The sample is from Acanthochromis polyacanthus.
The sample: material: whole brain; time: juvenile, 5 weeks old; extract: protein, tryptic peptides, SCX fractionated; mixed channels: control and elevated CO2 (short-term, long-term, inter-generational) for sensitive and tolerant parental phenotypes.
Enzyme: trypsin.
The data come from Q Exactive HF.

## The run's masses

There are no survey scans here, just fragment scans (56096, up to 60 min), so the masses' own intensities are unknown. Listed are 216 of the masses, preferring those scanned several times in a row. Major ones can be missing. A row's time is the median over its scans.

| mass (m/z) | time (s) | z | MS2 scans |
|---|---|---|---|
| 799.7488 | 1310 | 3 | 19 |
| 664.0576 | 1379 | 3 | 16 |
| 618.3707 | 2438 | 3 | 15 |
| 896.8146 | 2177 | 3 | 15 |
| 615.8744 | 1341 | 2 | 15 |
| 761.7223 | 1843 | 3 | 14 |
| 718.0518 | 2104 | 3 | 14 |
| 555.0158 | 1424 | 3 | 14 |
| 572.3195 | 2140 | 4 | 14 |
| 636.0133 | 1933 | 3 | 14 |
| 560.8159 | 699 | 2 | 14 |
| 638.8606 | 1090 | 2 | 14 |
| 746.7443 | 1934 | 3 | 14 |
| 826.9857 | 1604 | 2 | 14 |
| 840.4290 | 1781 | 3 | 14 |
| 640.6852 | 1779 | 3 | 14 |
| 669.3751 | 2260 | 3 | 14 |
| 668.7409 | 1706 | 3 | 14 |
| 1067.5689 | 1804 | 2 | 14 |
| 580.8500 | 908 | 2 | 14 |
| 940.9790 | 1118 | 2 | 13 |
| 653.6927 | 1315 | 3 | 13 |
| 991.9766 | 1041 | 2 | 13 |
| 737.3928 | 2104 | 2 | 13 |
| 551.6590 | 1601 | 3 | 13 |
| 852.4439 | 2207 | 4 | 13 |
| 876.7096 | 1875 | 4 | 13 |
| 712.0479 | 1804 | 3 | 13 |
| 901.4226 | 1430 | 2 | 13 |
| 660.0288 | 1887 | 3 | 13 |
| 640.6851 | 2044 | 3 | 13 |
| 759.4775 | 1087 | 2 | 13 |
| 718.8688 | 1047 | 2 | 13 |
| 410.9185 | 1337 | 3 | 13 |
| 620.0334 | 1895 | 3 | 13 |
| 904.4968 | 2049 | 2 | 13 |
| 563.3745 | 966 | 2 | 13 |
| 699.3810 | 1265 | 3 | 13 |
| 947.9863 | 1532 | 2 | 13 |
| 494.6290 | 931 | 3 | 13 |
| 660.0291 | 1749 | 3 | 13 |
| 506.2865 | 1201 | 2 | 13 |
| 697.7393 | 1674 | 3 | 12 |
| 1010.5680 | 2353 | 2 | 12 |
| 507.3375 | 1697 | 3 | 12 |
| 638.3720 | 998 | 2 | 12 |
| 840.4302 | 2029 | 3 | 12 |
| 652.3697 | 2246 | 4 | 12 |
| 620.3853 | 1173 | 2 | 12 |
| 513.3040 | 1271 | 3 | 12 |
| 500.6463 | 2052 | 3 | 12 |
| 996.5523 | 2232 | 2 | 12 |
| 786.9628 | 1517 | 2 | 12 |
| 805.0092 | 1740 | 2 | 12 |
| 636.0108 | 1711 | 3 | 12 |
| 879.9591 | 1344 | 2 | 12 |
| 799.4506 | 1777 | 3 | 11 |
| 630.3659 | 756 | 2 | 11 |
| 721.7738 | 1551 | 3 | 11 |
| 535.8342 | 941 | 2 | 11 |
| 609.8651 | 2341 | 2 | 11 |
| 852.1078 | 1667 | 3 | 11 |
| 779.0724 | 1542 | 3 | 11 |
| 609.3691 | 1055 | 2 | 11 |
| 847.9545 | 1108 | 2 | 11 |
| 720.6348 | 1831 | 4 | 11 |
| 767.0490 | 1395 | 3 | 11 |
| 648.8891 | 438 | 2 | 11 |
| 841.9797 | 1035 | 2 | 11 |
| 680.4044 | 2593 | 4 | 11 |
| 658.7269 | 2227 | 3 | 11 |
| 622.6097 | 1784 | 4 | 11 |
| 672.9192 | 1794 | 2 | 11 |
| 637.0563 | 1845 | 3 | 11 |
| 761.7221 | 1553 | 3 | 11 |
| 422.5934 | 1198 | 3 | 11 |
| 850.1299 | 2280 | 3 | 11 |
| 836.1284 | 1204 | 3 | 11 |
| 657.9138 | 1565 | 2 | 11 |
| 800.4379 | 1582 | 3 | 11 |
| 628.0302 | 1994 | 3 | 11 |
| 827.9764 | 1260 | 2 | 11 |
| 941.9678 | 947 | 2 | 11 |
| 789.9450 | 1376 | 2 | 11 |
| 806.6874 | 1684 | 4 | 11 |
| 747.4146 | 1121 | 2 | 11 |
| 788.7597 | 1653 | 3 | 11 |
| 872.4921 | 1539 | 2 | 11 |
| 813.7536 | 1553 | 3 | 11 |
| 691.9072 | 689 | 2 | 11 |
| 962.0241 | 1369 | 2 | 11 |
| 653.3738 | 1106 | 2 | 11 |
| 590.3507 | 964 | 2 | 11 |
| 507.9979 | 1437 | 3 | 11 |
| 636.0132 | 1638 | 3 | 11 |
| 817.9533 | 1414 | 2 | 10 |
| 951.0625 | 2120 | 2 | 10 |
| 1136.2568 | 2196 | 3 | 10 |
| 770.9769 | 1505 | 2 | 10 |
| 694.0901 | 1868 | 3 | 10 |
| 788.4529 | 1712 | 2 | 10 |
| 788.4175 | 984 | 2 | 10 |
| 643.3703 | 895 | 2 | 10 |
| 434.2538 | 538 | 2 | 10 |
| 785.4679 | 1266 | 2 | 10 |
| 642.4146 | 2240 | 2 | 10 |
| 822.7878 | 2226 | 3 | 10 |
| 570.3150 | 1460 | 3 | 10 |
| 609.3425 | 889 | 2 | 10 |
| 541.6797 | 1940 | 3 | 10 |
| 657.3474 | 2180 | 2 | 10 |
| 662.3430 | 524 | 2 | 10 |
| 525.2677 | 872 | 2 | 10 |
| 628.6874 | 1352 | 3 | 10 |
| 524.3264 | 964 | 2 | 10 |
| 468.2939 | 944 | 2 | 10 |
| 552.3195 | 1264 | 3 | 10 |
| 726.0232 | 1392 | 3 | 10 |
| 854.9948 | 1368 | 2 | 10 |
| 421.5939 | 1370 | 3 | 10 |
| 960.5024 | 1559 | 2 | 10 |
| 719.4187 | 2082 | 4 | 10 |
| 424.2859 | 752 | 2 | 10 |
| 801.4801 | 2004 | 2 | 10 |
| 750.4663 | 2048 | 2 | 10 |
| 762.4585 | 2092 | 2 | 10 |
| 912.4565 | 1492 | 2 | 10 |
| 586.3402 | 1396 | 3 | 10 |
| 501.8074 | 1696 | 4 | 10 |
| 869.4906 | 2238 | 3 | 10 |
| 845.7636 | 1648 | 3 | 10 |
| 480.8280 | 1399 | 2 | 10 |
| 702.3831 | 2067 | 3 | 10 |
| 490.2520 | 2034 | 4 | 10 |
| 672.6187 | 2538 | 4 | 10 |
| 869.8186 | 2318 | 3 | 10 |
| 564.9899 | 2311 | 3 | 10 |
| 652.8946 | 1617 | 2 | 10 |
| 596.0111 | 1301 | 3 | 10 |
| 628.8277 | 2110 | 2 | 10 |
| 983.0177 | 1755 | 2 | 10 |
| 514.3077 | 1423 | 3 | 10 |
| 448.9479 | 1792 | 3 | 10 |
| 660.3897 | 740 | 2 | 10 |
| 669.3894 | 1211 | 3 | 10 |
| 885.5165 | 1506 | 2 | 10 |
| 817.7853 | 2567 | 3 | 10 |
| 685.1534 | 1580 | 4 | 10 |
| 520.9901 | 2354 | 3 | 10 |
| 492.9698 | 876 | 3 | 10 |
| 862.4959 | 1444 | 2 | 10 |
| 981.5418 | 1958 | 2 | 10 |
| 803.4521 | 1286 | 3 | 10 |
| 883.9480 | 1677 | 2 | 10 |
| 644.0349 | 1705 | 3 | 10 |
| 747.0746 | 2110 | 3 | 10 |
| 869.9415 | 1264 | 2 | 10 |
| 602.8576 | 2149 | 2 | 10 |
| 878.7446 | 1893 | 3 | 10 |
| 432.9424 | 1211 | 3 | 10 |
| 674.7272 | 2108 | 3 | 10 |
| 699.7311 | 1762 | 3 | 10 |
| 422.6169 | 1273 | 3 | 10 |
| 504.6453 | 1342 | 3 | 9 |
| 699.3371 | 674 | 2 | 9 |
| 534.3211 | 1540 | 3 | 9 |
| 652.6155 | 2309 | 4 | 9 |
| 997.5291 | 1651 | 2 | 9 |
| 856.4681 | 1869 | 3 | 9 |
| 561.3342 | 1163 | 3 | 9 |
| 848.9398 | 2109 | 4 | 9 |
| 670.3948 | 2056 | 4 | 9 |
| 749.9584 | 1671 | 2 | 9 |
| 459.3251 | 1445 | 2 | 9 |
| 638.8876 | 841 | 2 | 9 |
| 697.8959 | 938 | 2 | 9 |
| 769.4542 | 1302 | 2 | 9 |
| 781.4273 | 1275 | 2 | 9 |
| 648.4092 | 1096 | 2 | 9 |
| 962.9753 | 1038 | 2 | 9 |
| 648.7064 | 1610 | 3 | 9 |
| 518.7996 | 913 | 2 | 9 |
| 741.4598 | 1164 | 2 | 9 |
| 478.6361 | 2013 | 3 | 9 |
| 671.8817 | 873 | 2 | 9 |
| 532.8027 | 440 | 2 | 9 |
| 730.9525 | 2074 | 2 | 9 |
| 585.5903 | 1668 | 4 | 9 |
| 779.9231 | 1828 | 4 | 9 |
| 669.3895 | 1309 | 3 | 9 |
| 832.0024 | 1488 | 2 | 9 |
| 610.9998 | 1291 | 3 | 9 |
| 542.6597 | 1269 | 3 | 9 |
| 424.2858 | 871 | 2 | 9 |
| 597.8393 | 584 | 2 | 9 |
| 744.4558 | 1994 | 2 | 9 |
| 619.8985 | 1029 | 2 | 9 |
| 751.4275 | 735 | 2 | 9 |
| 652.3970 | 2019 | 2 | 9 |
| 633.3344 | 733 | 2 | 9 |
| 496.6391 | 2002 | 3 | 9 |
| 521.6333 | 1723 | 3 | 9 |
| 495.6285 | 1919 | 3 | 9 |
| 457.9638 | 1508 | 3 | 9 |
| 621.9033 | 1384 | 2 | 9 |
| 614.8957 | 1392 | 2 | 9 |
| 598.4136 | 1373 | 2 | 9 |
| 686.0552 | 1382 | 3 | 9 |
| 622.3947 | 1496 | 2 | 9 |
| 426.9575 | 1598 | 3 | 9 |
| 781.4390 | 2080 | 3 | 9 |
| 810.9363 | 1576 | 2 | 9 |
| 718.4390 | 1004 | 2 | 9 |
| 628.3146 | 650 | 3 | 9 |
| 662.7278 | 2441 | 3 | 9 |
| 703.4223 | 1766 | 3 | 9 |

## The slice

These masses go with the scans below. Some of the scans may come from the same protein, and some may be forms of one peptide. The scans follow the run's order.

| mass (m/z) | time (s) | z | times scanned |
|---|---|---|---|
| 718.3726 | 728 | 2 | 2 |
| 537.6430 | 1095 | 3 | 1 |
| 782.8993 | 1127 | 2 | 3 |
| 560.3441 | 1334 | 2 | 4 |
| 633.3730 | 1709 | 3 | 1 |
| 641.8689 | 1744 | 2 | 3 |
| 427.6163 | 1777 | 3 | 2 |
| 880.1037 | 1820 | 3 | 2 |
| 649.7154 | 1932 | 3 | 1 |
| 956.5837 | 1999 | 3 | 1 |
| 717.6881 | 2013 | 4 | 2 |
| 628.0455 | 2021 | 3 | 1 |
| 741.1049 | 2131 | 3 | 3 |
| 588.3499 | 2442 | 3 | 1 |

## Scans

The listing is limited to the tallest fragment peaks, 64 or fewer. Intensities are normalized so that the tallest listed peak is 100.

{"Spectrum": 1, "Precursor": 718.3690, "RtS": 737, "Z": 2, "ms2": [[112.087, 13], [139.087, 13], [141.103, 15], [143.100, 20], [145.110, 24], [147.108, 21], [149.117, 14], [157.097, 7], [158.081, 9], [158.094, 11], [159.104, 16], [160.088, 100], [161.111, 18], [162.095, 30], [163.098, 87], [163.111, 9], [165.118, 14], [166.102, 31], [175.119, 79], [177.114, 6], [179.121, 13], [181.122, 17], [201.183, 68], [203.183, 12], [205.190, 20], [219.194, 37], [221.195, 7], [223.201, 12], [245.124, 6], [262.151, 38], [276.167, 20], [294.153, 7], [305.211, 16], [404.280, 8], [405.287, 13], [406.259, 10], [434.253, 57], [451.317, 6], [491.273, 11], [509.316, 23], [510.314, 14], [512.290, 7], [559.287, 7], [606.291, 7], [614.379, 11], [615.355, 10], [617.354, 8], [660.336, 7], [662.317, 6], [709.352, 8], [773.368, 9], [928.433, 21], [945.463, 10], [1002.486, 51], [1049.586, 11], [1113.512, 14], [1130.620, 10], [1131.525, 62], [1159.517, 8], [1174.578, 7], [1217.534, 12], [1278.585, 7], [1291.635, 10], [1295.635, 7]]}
Leading candidate: [iTRAQ8plex]-EGPELTNESR
ID confidence: very high, 98%
From: DAB2 interacting protein (A0A3Q1GA50)
Fragment matches: y(1) at 175.12, y(2) at 262.15, y(5) at 606.29, y(8) at 945.46, y(9) at 1002.49, b(1) at 434.25, b(2) at 491.27, b(8) at 1174.58, y(1)-NH3 at 158.09, y(2)-NH3 at 245.12, y(8)-NH3 at 928.43, a(1) at 406.26, precursor-H2O(2+) at 709.35, imm R-NH3 at 112.09, whole tag at 305.21

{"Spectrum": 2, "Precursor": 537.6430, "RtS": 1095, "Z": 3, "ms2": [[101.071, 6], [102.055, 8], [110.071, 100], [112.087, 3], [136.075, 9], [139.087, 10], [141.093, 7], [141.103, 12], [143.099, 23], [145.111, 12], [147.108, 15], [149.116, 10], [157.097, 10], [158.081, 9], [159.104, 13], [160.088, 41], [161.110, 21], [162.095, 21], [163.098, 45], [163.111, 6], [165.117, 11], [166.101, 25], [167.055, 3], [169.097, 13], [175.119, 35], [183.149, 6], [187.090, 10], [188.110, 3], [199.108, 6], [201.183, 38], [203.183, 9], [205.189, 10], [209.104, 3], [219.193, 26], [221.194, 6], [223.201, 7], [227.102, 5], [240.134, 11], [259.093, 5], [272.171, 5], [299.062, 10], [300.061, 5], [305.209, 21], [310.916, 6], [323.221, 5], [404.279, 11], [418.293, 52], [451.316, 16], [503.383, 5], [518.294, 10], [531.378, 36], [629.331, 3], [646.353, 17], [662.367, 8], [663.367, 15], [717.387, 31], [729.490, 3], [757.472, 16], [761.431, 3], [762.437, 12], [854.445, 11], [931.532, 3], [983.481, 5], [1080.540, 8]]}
Leading candidate: [iTRAQ8plex]-LLPEHAQTLER
ID confidence: very high, 99%
From: Coagulation factor VIII associated (A0A3Q1EI70)
Fragment matches: y(1) at 175.12, y(4) at 518.29, y(5) at 646.35, y(6) at 717.39, y(7) at 854.45, y(8) at 983.48, y(9) at 1080.54, b(1) at 418.29, b(2) at 531.38, b(4) at 757.47, y(5)-NH3 at 629.33, a(2) at 503.38, imm Q at 101.07, imm E at 102.06, imm H at 110.07, imm R-NH3 at 112.09

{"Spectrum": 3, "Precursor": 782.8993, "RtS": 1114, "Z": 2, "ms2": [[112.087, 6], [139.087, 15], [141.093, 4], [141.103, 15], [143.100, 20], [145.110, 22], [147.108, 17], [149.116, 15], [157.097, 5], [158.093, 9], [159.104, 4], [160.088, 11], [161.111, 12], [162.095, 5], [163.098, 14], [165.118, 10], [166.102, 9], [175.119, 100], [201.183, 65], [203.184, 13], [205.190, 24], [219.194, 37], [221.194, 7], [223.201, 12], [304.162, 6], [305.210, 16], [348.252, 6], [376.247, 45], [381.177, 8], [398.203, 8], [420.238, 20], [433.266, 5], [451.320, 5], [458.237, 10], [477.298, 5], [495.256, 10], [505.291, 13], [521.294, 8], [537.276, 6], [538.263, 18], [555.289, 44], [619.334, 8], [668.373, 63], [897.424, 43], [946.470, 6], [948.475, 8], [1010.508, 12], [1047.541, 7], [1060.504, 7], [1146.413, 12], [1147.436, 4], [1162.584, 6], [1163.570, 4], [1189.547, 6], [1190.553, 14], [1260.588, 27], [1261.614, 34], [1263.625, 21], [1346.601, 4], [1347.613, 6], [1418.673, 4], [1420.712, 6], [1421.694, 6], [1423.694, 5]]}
Leading candidate: [iTRAQ8plex]-AENYDIPPADR
ID confidence: very high, 99%
From: E1 ubiquitin-activating enzyme (A0A3Q1GLA4)
Fragment matches: y(1) at 175.12, y(4) at 458.24, y(5) at 555.29, y(6) at 668.37, y(8) at 946.47, y(9) at 1060.50, y(10) at 1189.55, b(1) at 376.25, b(2) at 505.29, b(3) at 619.33, b(5) at 897.42, b(6) at 1010.51, y(1)-NH3 at 158.09, y(5)-H2O at 537.28, y(5)-NH3 at 538.26, a(1) at 348.25, a(2) at 477.30, int(PPAD) at 381.18, imm R-NH3 at 112.09, whole tag at 305.21

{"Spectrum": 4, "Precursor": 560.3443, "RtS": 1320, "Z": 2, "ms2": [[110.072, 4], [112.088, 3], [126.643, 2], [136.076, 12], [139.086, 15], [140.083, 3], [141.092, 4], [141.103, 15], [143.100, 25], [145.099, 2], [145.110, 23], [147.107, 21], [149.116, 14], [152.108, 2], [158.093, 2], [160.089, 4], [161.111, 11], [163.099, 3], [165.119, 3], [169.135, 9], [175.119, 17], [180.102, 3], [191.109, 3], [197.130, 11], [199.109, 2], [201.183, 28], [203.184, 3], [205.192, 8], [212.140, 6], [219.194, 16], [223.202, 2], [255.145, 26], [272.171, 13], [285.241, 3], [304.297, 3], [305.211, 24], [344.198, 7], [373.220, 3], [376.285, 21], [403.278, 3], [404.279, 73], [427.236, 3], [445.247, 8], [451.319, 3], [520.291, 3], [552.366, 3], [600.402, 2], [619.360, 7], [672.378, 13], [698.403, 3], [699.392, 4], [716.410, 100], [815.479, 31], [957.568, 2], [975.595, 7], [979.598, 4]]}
Leading candidate: [iTRAQ8plex]-VPVFTPR
ID confidence: very high, 99%
From: E1 ubiquitin-activating enzyme (A0A3Q1GLA4)
Fragment matches: y(1) at 175.12, y(2) at 272.17, y(3) at 373.22, y(4) at 520.29, y(5) at 619.36, y(6) at 716.41, b(1) at 404.28, b(3) at 600.40, y(1)-NH3 at 158.09, y(2)-NH3 at 255.15, y(6)-H2O at 698.40, y(6)-NH3 at 699.39, a(1) at 376.29, int(PV-CO) at 169.14, int(PV) at 197.13, int(TP) at 199.11, int(PVF) at 344.20, int(PVFT) at 445.25, imm R-NH3 at 112.09, whole tag at 305.21

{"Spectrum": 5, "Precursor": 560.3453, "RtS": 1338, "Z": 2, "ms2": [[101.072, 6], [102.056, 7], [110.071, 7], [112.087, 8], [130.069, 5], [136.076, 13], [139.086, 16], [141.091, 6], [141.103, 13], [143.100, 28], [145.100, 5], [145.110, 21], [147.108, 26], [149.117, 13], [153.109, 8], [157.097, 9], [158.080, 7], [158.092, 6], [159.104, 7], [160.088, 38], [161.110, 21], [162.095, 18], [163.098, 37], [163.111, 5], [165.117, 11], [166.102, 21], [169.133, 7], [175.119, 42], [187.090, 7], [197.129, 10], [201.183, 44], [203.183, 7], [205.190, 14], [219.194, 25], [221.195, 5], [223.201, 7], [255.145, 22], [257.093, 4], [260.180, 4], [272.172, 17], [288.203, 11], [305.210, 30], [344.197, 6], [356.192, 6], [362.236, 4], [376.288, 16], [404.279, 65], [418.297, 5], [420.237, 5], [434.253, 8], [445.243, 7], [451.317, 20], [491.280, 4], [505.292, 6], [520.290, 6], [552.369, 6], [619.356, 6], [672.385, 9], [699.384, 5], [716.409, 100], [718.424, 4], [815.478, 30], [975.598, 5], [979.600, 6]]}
The same precursor as scan 4 and at about the same time. Recurring here: scan 4's b(1), y(1), y(2), y(4), y(5) and y(6).
Leading candidate: [iTRAQ8plex]-VPVFTPR
ID confidence: very high, 99%
From: E1 ubiquitin-activating enzyme (A0A3Q1GLA4)
Fragment matches: y(1) at 175.12, y(2) at 272.17, y(4) at 520.29, y(5) at 619.36, y(6) at 716.41, b(1) at 404.28, y(1)-NH3 at 158.09, y(2)-NH3 at 255.15, y(3)-NH3 at 356.19, y(6)-NH3 at 699.38, a(1) at 376.29, int(PVF) at 344.20, int(PVFT) at 445.24, imm R-NH3 at 112.09

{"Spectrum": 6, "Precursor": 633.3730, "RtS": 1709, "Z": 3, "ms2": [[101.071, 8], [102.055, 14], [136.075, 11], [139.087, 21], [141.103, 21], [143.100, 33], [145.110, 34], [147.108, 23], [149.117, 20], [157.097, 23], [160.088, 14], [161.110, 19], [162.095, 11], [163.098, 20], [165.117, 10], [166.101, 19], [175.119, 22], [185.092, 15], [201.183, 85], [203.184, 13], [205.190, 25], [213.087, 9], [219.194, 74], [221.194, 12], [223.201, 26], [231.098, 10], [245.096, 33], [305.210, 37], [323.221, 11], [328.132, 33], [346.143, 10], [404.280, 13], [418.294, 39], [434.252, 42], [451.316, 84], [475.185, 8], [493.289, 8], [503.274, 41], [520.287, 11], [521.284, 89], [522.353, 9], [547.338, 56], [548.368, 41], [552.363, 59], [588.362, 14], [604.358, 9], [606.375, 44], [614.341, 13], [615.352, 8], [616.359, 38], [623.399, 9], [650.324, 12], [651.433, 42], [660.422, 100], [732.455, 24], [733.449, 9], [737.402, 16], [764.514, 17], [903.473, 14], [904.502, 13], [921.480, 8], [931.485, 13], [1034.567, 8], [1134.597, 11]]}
Leading candidate: [iTRAQ8plex]-LELPM[Oxidation]TEIVTK[iTRAQ8plex]
ID confidence: very high, 99%
From: E1 ubiquitin-activating enzyme (A0A3Q1GLA4)
Fragment matches: y(1) at 451.32, y(2) at 552.36, y(3) at 651.43, y(4) at 764.51, b(1) at 418.29, b(2) at 547.34, b(3) at 660.42, b(5) at 904.50, b(7) at 1134.60, int(PM[Oxidation]T-H2O) at 328.13, int(PM[Oxidation]T) at 346.14, int(PM[Oxidation]TE) at 475.19, imm E at 102.06, whole tag at 305.21

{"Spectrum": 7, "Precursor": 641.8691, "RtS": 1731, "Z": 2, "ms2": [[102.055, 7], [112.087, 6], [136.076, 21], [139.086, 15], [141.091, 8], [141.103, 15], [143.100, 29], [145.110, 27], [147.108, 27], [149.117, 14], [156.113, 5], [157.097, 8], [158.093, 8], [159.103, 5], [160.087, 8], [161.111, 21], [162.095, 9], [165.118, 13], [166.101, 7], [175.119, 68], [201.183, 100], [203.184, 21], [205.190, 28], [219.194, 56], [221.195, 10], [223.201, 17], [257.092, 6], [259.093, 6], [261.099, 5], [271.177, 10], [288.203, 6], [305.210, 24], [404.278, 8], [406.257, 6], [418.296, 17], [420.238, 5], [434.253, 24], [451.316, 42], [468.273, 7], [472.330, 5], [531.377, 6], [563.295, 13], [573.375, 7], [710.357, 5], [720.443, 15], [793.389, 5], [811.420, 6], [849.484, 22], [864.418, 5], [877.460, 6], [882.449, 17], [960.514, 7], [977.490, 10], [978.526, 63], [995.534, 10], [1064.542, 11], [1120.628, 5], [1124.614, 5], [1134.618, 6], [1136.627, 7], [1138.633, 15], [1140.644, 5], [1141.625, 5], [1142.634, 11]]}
Leading candidate: [iTRAQ8plex]-EEFTALLR
ID confidence: very high, 99%
From: Lysophosphatidylcholine acyltransferase 2 (A0A3Q1GRQ7)
Fragment matches: y(1) at 175.12, y(2) at 288.20, y(4) at 472.33, y(5) at 573.38, y(6) at 720.44, y(7) at 849.48, b(1) at 434.25, b(2) at 563.30, b(3) at 710.36, b(4) at 811.42, b(5) at 882.45, b(6) at 995.53, y(1)-NH3 at 158.09, y(2)-NH3 at 271.18, b(4)-H2O at 793.39, a(1) at 406.26, imm E at 102.06, imm R-NH3 at 112.09

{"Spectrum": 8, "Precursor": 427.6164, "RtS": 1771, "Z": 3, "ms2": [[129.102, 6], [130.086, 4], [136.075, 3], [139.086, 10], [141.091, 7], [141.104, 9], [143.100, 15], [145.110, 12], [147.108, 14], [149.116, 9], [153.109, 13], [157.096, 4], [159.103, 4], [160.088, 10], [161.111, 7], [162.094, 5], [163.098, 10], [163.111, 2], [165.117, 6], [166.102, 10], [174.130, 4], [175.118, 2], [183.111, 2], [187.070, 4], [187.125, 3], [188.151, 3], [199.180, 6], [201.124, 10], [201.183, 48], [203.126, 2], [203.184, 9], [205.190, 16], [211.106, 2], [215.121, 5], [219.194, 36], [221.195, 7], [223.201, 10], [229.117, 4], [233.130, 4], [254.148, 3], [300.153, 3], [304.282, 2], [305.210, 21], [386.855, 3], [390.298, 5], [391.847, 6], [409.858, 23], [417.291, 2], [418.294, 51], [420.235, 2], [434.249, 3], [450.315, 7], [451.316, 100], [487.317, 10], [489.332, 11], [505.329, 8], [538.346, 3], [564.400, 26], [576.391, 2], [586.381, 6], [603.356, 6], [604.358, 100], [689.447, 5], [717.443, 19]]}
Leading candidate: unidentified

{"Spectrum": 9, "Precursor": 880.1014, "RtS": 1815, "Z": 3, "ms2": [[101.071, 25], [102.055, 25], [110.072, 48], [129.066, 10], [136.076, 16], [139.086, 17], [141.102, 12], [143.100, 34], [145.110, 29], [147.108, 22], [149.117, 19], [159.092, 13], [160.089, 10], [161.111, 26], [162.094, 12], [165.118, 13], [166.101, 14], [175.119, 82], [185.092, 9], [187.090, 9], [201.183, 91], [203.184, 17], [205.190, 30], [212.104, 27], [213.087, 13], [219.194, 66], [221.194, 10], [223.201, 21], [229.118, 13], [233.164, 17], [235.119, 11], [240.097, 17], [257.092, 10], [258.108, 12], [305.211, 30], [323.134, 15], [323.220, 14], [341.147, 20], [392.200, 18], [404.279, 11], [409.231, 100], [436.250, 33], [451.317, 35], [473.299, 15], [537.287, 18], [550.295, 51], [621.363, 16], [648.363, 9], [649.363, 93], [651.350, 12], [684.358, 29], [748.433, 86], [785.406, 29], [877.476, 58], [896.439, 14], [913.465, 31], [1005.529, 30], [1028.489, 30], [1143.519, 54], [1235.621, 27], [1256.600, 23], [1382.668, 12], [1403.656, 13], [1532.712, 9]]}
Leading candidate: [iTRAQ8plex]-MNVVEQTEFIDDQTFQPHR
ID confidence: very high, 99%
From: Rho GTPase-activating protein 35 (A0A3Q1FDM2)
Fragment matches: y(1) at 175.12, y(3) at 409.23, y(4) at 537.29, y(5) at 684.36, y(6) at 785.41, y(7) at 913.47, y(8) at 1028.49, y(9) at 1143.52, y(10) at 1256.60, y(11) at 1403.66, y(12) at 1532.71, b(1) at 436.25, b(2) at 550.30, b(3) at 649.36, b(4) at 748.43, b(5) at 877.48, b(6) at 1005.53, b(8) at 1235.62, y(3)-NH3 at 392.20, y(7)-NH3 at 896.44, a(3) at 621.36, int(VE) at 229.12, int(PH) at 235.12, int(EQ-H2O) at 240.10, int(EQ) at 258.11, imm Q at 101.07, imm E at 102.06, imm H at 110.07, whole tag at 305.21

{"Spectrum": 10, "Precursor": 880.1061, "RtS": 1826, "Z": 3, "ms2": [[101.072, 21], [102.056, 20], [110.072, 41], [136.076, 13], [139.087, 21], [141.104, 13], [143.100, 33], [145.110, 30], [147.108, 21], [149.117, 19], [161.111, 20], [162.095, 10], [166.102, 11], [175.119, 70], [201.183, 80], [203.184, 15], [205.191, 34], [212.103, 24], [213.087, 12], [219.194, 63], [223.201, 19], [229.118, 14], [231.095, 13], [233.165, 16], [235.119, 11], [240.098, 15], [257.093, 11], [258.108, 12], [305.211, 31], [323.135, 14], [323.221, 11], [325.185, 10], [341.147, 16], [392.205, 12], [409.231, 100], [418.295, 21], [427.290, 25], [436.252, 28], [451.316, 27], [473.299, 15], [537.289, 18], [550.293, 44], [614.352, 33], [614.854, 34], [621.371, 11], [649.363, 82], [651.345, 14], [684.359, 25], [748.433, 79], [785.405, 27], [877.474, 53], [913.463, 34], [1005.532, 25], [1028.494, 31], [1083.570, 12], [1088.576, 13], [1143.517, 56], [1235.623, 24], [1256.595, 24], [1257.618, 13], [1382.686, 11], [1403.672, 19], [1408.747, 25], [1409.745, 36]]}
Same precursor as scan 9 and at about the same time. The peaks in common include scan 9's y(4), y(5), y(6), y(7), y(8), y(9), y(10) and y(11).
Leading candidate: [iTRAQ8plex]-MNVVEQTEFIDDQTFQPHR
ID confidence: high, 90%
From: Rho GTPase-activating protein 35 (A0A3Q1FDM2)
Fragment matches: y(1) at 175.12, y(3) at 409.23, y(4) at 537.29, y(5) at 684.36, y(6) at 785.41, y(7) at 913.46, y(8) at 1028.49, y(9) at 1143.52, y(10) at 1256.60, y(11) at 1403.67, b(1) at 436.25, b(2) at 550.29, b(3) at 649.36, b(4) at 748.43, b(5) at 877.47, b(6) at 1005.53, b(8) at 1235.62, b(9) at 1382.69, y(3)-NH3 at 392.21, b(7)-H2O at 1088.58, a(3) at 621.37, int(TE-H2O) at 213.09, int(VE) at 229.12, int(TE) at 231.10, int(PH) at 235.12, int(EQ-H2O) at 240.10, int(EQ) at 258.11, imm Q at 101.07, imm E at 102.06, imm H at 110.07, whole tag at 305.21

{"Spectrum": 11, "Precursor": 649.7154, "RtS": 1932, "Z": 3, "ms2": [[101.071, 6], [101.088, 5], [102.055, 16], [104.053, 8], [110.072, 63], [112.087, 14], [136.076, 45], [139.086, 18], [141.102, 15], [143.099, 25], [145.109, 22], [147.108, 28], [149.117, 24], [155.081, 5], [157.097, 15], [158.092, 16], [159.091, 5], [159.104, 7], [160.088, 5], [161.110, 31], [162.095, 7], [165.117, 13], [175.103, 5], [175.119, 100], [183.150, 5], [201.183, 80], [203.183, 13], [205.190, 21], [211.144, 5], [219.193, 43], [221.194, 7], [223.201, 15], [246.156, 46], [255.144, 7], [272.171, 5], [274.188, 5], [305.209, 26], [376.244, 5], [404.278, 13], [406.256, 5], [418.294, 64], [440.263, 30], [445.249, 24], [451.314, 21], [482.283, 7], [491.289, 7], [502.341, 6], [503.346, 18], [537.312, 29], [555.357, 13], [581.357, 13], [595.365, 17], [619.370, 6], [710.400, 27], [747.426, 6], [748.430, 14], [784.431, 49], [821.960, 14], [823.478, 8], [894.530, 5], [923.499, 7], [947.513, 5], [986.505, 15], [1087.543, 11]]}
Leading candidate: [iTRAQ8plex]-LYELALRPIEGNVR
ID confidence: very high, 99%
From: Rho GTPase-activating protein 35 (A0A3Q1FDM2)
Fragment matches: y(1) at 175.12, y(2) at 274.19, y(4) at 445.25, y(7) at 784.43, y(11)(2+) at 619.37, b(1) at 418.29, b(2) at 581.36, b(3) at 710.40, b(4) at 823.48, b(5) at 894.53, y(1)-NH3 at 158.09, y(8)-NH3 at 923.50, imm E at 102.06, imm R-NH3 at 112.09, imm Y at 136.08, whole tag at 305.21

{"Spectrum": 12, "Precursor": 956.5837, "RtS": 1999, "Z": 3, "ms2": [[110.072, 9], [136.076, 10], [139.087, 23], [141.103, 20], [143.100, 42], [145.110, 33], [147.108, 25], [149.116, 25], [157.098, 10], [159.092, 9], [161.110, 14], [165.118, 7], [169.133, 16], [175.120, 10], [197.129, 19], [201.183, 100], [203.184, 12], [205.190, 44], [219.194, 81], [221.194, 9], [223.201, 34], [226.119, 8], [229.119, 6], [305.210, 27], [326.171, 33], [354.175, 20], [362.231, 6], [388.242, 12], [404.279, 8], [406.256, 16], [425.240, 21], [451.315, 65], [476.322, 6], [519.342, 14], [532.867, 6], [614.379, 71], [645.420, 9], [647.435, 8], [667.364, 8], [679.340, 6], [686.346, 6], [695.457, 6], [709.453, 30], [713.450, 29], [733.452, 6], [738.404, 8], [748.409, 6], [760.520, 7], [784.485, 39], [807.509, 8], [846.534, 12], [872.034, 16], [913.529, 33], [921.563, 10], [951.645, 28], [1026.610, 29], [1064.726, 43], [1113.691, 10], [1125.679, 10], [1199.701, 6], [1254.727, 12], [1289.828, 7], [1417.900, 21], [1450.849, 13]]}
Leading candidate: [iTRAQ8plex]-TLK[iTRAQ8plex]LPGAQPVEVLEAVYK[iTRAQ8plex]
ID confidence: very high, 99%
From: E1 ubiquitin-activating enzyme (A0A3Q1GLA4)
Fragment matches: y(1) at 451.32, y(2) at 614.38, y(3) at 713.45, y(4) at 784.49, y(5) at 913.53, y(6) at 1026.61, y(7) at 1125.68, y(8) at 1254.73, y(10) at 1450.85, b(1) at 406.26, b(2) at 519.34, b(3) at 951.65, b(3)(2+) at 476.32, b(4) at 1064.73, b(4)(2+) at 532.87, b(7) at 1289.83, b(7)(2+) at 645.42, b(8) at 1417.90, b(8)(2+) at 709.45, b(10)(2+) at 807.51, b(11)(2+) at 872.03, b(12)(2+) at 921.56, int(PV-CO) at 169.13, int(PV) at 197.13, int(QP) at 226.12, int(VE) at 229.12, int(PVE) at 326.17, int(PGAQ) at 354.18, int(PVEV) at 425.24, int(PVEVLE) at 667.36, imm Y at 136.08, whole tag at 305.21

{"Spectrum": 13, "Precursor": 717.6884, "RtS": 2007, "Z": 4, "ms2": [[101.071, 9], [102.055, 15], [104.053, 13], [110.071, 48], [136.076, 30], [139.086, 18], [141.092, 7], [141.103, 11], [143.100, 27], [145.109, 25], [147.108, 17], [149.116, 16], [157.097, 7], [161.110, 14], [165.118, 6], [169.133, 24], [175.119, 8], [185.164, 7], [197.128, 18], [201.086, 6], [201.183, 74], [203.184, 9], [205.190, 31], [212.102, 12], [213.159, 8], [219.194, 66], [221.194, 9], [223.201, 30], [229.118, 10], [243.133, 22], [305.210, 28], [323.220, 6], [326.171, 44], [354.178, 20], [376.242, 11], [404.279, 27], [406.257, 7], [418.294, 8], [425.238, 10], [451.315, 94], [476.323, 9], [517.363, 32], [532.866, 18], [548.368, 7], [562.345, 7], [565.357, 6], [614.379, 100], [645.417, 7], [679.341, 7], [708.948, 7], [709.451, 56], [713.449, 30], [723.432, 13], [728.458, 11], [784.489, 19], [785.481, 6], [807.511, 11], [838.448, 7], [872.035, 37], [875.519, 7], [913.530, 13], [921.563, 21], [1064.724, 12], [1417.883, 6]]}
The same neutral mass as scan 12, at another charge and at about the same time. Recurring here: scan 12's b(10)(2+), b(11)(2+), b(12)(2+), y(1), y(2), y(3), y(4) and y(5).
Leading candidate: [iTRAQ8plex]-TLK[iTRAQ8plex]LPGAQPVEVLEAVYK[iTRAQ8plex]
ID confidence: very high, 99%
From: E1 ubiquitin-activating enzyme (A0A3Q1GLA4)
Fragment matches: y(1) at 451.32, y(2) at 614.38, y(3) at 713.45, y(4) at 784.49, y(5) at 913.53, b(1) at 406.26, b(3)(2+) at 476.32, b(4) at 1064.72, b(4)(2+) at 532.87, b(7)(2+) at 645.42, b(8) at 1417.88, b(8)(2+) at 709.45, b(10)(2+) at 807.51, b(11)(2+) at 872.04, b(12)(2+) at 921.56, int(PVE) at 326.17, int(PGAQ) at 354.18, int(PVEV) at 425.24, imm Q at 101.07, imm E at 102.06, imm Y at 136.08, whole tag at 305.21

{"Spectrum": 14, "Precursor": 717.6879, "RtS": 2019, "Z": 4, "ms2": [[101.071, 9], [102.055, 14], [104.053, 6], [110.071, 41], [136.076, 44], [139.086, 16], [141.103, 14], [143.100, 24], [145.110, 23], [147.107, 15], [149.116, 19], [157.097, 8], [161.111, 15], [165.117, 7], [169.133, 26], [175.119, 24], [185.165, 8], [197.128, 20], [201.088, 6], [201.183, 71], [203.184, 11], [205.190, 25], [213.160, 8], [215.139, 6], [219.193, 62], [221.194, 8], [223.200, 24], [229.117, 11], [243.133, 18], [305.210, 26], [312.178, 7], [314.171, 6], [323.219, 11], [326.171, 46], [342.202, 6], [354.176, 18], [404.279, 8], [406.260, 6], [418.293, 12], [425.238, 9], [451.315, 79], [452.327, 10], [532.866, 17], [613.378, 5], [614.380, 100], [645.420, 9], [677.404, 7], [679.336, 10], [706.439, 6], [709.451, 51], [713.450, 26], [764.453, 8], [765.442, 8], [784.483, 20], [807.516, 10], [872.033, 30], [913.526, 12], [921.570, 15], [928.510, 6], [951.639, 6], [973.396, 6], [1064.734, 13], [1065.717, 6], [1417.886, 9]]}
The same precursor as scan 13 and at about the same time. The peaks in common include scan 13's b(10)(2+), b(11)(2+), b(12)(2+), y(1), y(2), y(3), y(4) and y(5).
Leading candidate: [iTRAQ8plex]-TLK[iTRAQ8plex]LPGAQPVEVLEAVYK[iTRAQ8plex]
ID confidence: very high, 99%
From: E1 ubiquitin-activating enzyme (A0A3Q1GLA4)
Fragment matches: y(1) at 451.32, y(2) at 614.38, y(3) at 713.45, y(4) at 784.48, y(5) at 913.53, y(9)(2+) at 677.40, b(1) at 406.26, b(3) at 951.64, b(4) at 1064.73, b(4)(2+) at 532.87, b(7)(2+) at 645.42, b(8) at 1417.89, b(8)(2+) at 709.45, b(10)(2+) at 807.52, b(11)(2+) at 872.03, b(12)(2+) at 921.57, int(LEA) at 314.17, int(PVE) at 326.17, int(EVL) at 342.20, int(PGAQ) at 354.18, int(PVEV) at 425.24, imm Q at 101.07, imm E at 102.06, imm Y at 136.08, whole tag at 305.21

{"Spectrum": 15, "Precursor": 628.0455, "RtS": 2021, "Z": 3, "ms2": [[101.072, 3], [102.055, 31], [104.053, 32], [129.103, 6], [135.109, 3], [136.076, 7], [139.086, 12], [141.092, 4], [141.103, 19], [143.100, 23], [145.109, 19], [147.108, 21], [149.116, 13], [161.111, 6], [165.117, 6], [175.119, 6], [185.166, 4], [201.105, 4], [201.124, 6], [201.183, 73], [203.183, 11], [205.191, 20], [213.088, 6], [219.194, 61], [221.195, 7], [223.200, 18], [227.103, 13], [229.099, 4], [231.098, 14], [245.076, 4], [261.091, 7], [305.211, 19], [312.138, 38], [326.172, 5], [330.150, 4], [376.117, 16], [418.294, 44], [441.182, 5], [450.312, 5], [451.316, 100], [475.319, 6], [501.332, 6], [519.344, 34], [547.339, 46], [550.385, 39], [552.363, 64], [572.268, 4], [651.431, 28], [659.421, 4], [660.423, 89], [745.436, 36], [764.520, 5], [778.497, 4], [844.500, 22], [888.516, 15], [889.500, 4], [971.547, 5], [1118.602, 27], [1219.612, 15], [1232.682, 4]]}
Compared with scan 6, this peptide measures about 15.98 Da lighter. Shared peaks include that scan's b(1), b(2), b(3), y(1), y(2), y(3) and y(4). Shifted by that mass: scan 6's b(5) to 888.52, b(7) to 1118.60.
Leading candidate: [iTRAQ8plex]-LELPMTEIVTK[iTRAQ8plex]
ID confidence: very high, 99%
From: E1 ubiquitin-activating enzyme (A0A3Q1GLA4)
Fragment matches: y(1) at 451.32, y(2) at 552.36, y(3) at 651.43, y(4) at 764.52, b(1) at 418.29, b(2) at 547.34, b(3) at 660.42, b(5) at 888.52, b(7) at 1118.60, b(6)-H2O at 971.55, a(2) at 519.34, int(PM-CO) at 201.11, int(VT) at 201.12, int(TE-H2O) at 213.09, int(PM) at 229.10, int(TE) at 231.10, int(PMTEI) at 572.27, imm E at 102.06, imm M at 104.05, whole tag at 305.21
Likely interfering peptide: [iTRAQ8plex]-LTPEVMEDLVK[iTRAQ8plex], charge 3, m/z 628.03; its peaks: y(2) at 550.39, b(4) at 745.44, y(4) at 778.50, b(5) at 844.50, b(8) at 1219.61

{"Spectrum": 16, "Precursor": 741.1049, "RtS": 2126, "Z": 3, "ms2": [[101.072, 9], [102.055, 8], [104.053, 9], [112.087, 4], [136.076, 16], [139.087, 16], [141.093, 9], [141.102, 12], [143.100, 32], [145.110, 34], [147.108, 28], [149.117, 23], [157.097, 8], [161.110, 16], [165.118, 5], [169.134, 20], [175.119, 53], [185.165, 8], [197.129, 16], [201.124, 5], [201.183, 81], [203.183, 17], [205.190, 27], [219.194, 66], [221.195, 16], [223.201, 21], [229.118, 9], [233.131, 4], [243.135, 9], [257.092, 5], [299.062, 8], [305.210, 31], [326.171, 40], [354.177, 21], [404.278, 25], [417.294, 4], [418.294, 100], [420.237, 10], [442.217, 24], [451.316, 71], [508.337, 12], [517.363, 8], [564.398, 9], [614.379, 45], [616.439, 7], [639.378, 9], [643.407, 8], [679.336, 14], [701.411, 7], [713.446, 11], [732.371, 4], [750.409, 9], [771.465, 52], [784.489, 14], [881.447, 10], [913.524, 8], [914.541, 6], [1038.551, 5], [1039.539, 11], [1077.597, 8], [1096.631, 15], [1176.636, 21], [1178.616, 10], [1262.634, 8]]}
Compared with scan 14, this peptide measures about 646.43 Da lighter. Recurring here: that scan's y(1), y(2), y(3), y(4) and y(5). Moved by the same mass: that scan's b(4) to 418.29 (b(1) here), b(8) to 771.47 (b(5) here).
Leading candidate: [iTRAQ8plex]-LPGAQPVEVLEAVYK[iTRAQ8plex]
ID confidence: very high, 99%
From: E1 ubiquitin-activating enzyme (A0A3Q1GLA4)
Fragment matches: y(1) at 451.32, y(2) at 614.38, y(3) at 713.45, y(4) at 784.49, y(5) at 913.52, b(1) at 418.29, b(4) at 643.41, b(5) at 771.47, b(8) at 1096.63, int(PVE) at 326.17, int(PGAQ) at 354.18, imm Q at 101.07, imm E at 102.06, imm Y at 136.08, whole tag at 305.21

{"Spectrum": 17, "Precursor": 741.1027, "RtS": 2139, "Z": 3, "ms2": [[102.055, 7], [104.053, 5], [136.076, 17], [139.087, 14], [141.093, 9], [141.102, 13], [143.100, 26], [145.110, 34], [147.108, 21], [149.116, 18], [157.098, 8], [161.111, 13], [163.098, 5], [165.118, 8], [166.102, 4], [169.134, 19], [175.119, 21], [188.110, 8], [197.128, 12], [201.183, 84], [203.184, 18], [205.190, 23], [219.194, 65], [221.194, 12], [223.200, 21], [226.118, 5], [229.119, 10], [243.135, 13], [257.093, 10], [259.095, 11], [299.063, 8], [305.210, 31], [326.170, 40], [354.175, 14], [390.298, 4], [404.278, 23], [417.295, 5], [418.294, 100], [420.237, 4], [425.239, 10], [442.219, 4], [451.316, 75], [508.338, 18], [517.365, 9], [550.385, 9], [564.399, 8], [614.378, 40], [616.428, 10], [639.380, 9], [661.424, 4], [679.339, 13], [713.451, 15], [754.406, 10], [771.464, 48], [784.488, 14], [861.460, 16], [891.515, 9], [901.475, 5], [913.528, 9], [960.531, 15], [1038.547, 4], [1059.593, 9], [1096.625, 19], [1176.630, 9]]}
The same precursor as scan 16 and at about the same time. The peaks in common include scan 16's b(1), b(5), b(8), y(1), y(2), y(3), y(4) and y(5).
Leading candidate: [iTRAQ8plex]-LPGAQPVEVLEAVYK[iTRAQ8plex]
ID confidence: very high, 99%
From: E1 ubiquitin-activating enzyme (A0A3Q1GLA4)
Fragment matches: y(1) at 451.32, y(2) at 614.38, y(3) at 713.45, y(4) at 784.49, y(5) at 913.53, b(1) at 418.29, b(5) at 771.46, b(8) at 1096.63, a(1) at 390.30, int(PGA) at 226.12, int(PVE) at 326.17, int(PGAQ) at 354.18, int(PVEV) at 425.24, imm E at 102.06, imm Y at 136.08, whole tag at 305.21

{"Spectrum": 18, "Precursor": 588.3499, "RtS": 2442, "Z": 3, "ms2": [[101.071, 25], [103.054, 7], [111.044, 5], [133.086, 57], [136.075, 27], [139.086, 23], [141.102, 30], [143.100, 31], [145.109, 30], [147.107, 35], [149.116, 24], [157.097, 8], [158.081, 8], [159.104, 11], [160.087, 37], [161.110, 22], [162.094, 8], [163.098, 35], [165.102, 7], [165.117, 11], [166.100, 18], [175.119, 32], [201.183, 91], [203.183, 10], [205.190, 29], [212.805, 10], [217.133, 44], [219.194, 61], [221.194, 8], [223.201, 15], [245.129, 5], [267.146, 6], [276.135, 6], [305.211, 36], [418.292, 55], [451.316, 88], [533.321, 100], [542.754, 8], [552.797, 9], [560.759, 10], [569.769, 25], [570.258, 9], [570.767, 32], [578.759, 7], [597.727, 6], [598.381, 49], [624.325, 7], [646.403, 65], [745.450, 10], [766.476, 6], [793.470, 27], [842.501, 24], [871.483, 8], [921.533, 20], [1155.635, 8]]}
Leading candidate: [iTRAQ8plex]-IDLFQPFFK[iTRAQ8plex]
ID confidence: very high, 99%
From: Rho GTPase-activating protein 35 (A0A3Q1FDM2)
Fragment matches: y(1) at 451.32, y(2) at 598.38, y(3) at 745.45, y(4) at 842.50, b(1) at 418.29, b(2) at 533.32, b(3) at 646.40, b(4) at 793.47, b(5) at 921.53, imm Q at 101.07, whole tag at 305.21

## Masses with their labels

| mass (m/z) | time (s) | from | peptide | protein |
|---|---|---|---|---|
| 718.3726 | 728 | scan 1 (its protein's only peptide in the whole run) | [iTRAQ8plex]-EGPELTNESR | DAB2 interacting protein (A0A3Q1GA50) (rests on one peptide) |
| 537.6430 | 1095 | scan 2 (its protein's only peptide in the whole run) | [iTRAQ8plex]-LLPEHAQTLER | Coagulation factor VIII associated (A0A3Q1EI70) (rests on one peptide) |
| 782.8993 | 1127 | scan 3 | [iTRAQ8plex]-AENYDIPPADR | E1 ubiquitin-activating enzyme (A0A3Q1GLA4) |
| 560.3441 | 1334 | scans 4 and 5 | [iTRAQ8plex]-VPVFTPR | E1 ubiquitin-activating enzyme (A0A3Q1GLA4) |
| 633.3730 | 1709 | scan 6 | [iTRAQ8plex]-LELPM[Oxidation]TEIVTK[iTRAQ8plex] | E1 ubiquitin-activating enzyme (A0A3Q1GLA4) |
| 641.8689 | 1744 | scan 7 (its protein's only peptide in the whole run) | [iTRAQ8plex]-EEFTALLR | Lysophosphatidylcholine acyltransferase 2 (A0A3Q1GRQ7) (rests on one peptide) |
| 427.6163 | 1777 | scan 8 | not assigned | - |
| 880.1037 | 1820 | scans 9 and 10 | [iTRAQ8plex]-MNVVEQTEFIDDQTFQPHR | Rho GTPase-activating protein 35 (A0A3Q1FDM2) |
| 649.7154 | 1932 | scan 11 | [iTRAQ8plex]-LYELALRPIEGNVR | Rho GTPase-activating protein 35 (A0A3Q1FDM2) |
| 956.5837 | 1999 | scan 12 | [iTRAQ8plex]-TLK[iTRAQ8plex]LPGAQPVEVLEAVYK[iTRAQ8plex] | E1 ubiquitin-activating enzyme (A0A3Q1GLA4) |
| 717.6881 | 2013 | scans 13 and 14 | [iTRAQ8plex]-TLK[iTRAQ8plex]LPGAQPVEVLEAVYK[iTRAQ8plex] | E1 ubiquitin-activating enzyme (A0A3Q1GLA4) |
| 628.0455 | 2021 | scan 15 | [iTRAQ8plex]-LELPMTEIVTK[iTRAQ8plex] | E1 ubiquitin-activating enzyme (A0A3Q1GLA4) |
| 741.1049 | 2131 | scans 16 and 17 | [iTRAQ8plex]-LPGAQPVEVLEAVYK[iTRAQ8plex] | E1 ubiquitin-activating enzyme (A0A3Q1GLA4) |
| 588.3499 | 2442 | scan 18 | [iTRAQ8plex]-IDLFQPFFK[iTRAQ8plex] | Rho GTPase-activating protein 35 (A0A3Q1FDM2) |

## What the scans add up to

- Scans 3, 4, 5, 6, 12, 13, 14, 15, 16 and 17: 5 peptides of E1 ubiquitin-activating enzyme (A0A3Q1GLA4). These scans cover residues 676-693, 796-802, 869-879 and 1010-1020 of its 1057 residues.
- Scans 9, 10, 11 and 18: 3 peptides of Rho GTPase-activating protein 35 (A0A3Q1FDM2). These scans cover residues 90-108, 628-641 and 950-958 of its 1554 residues.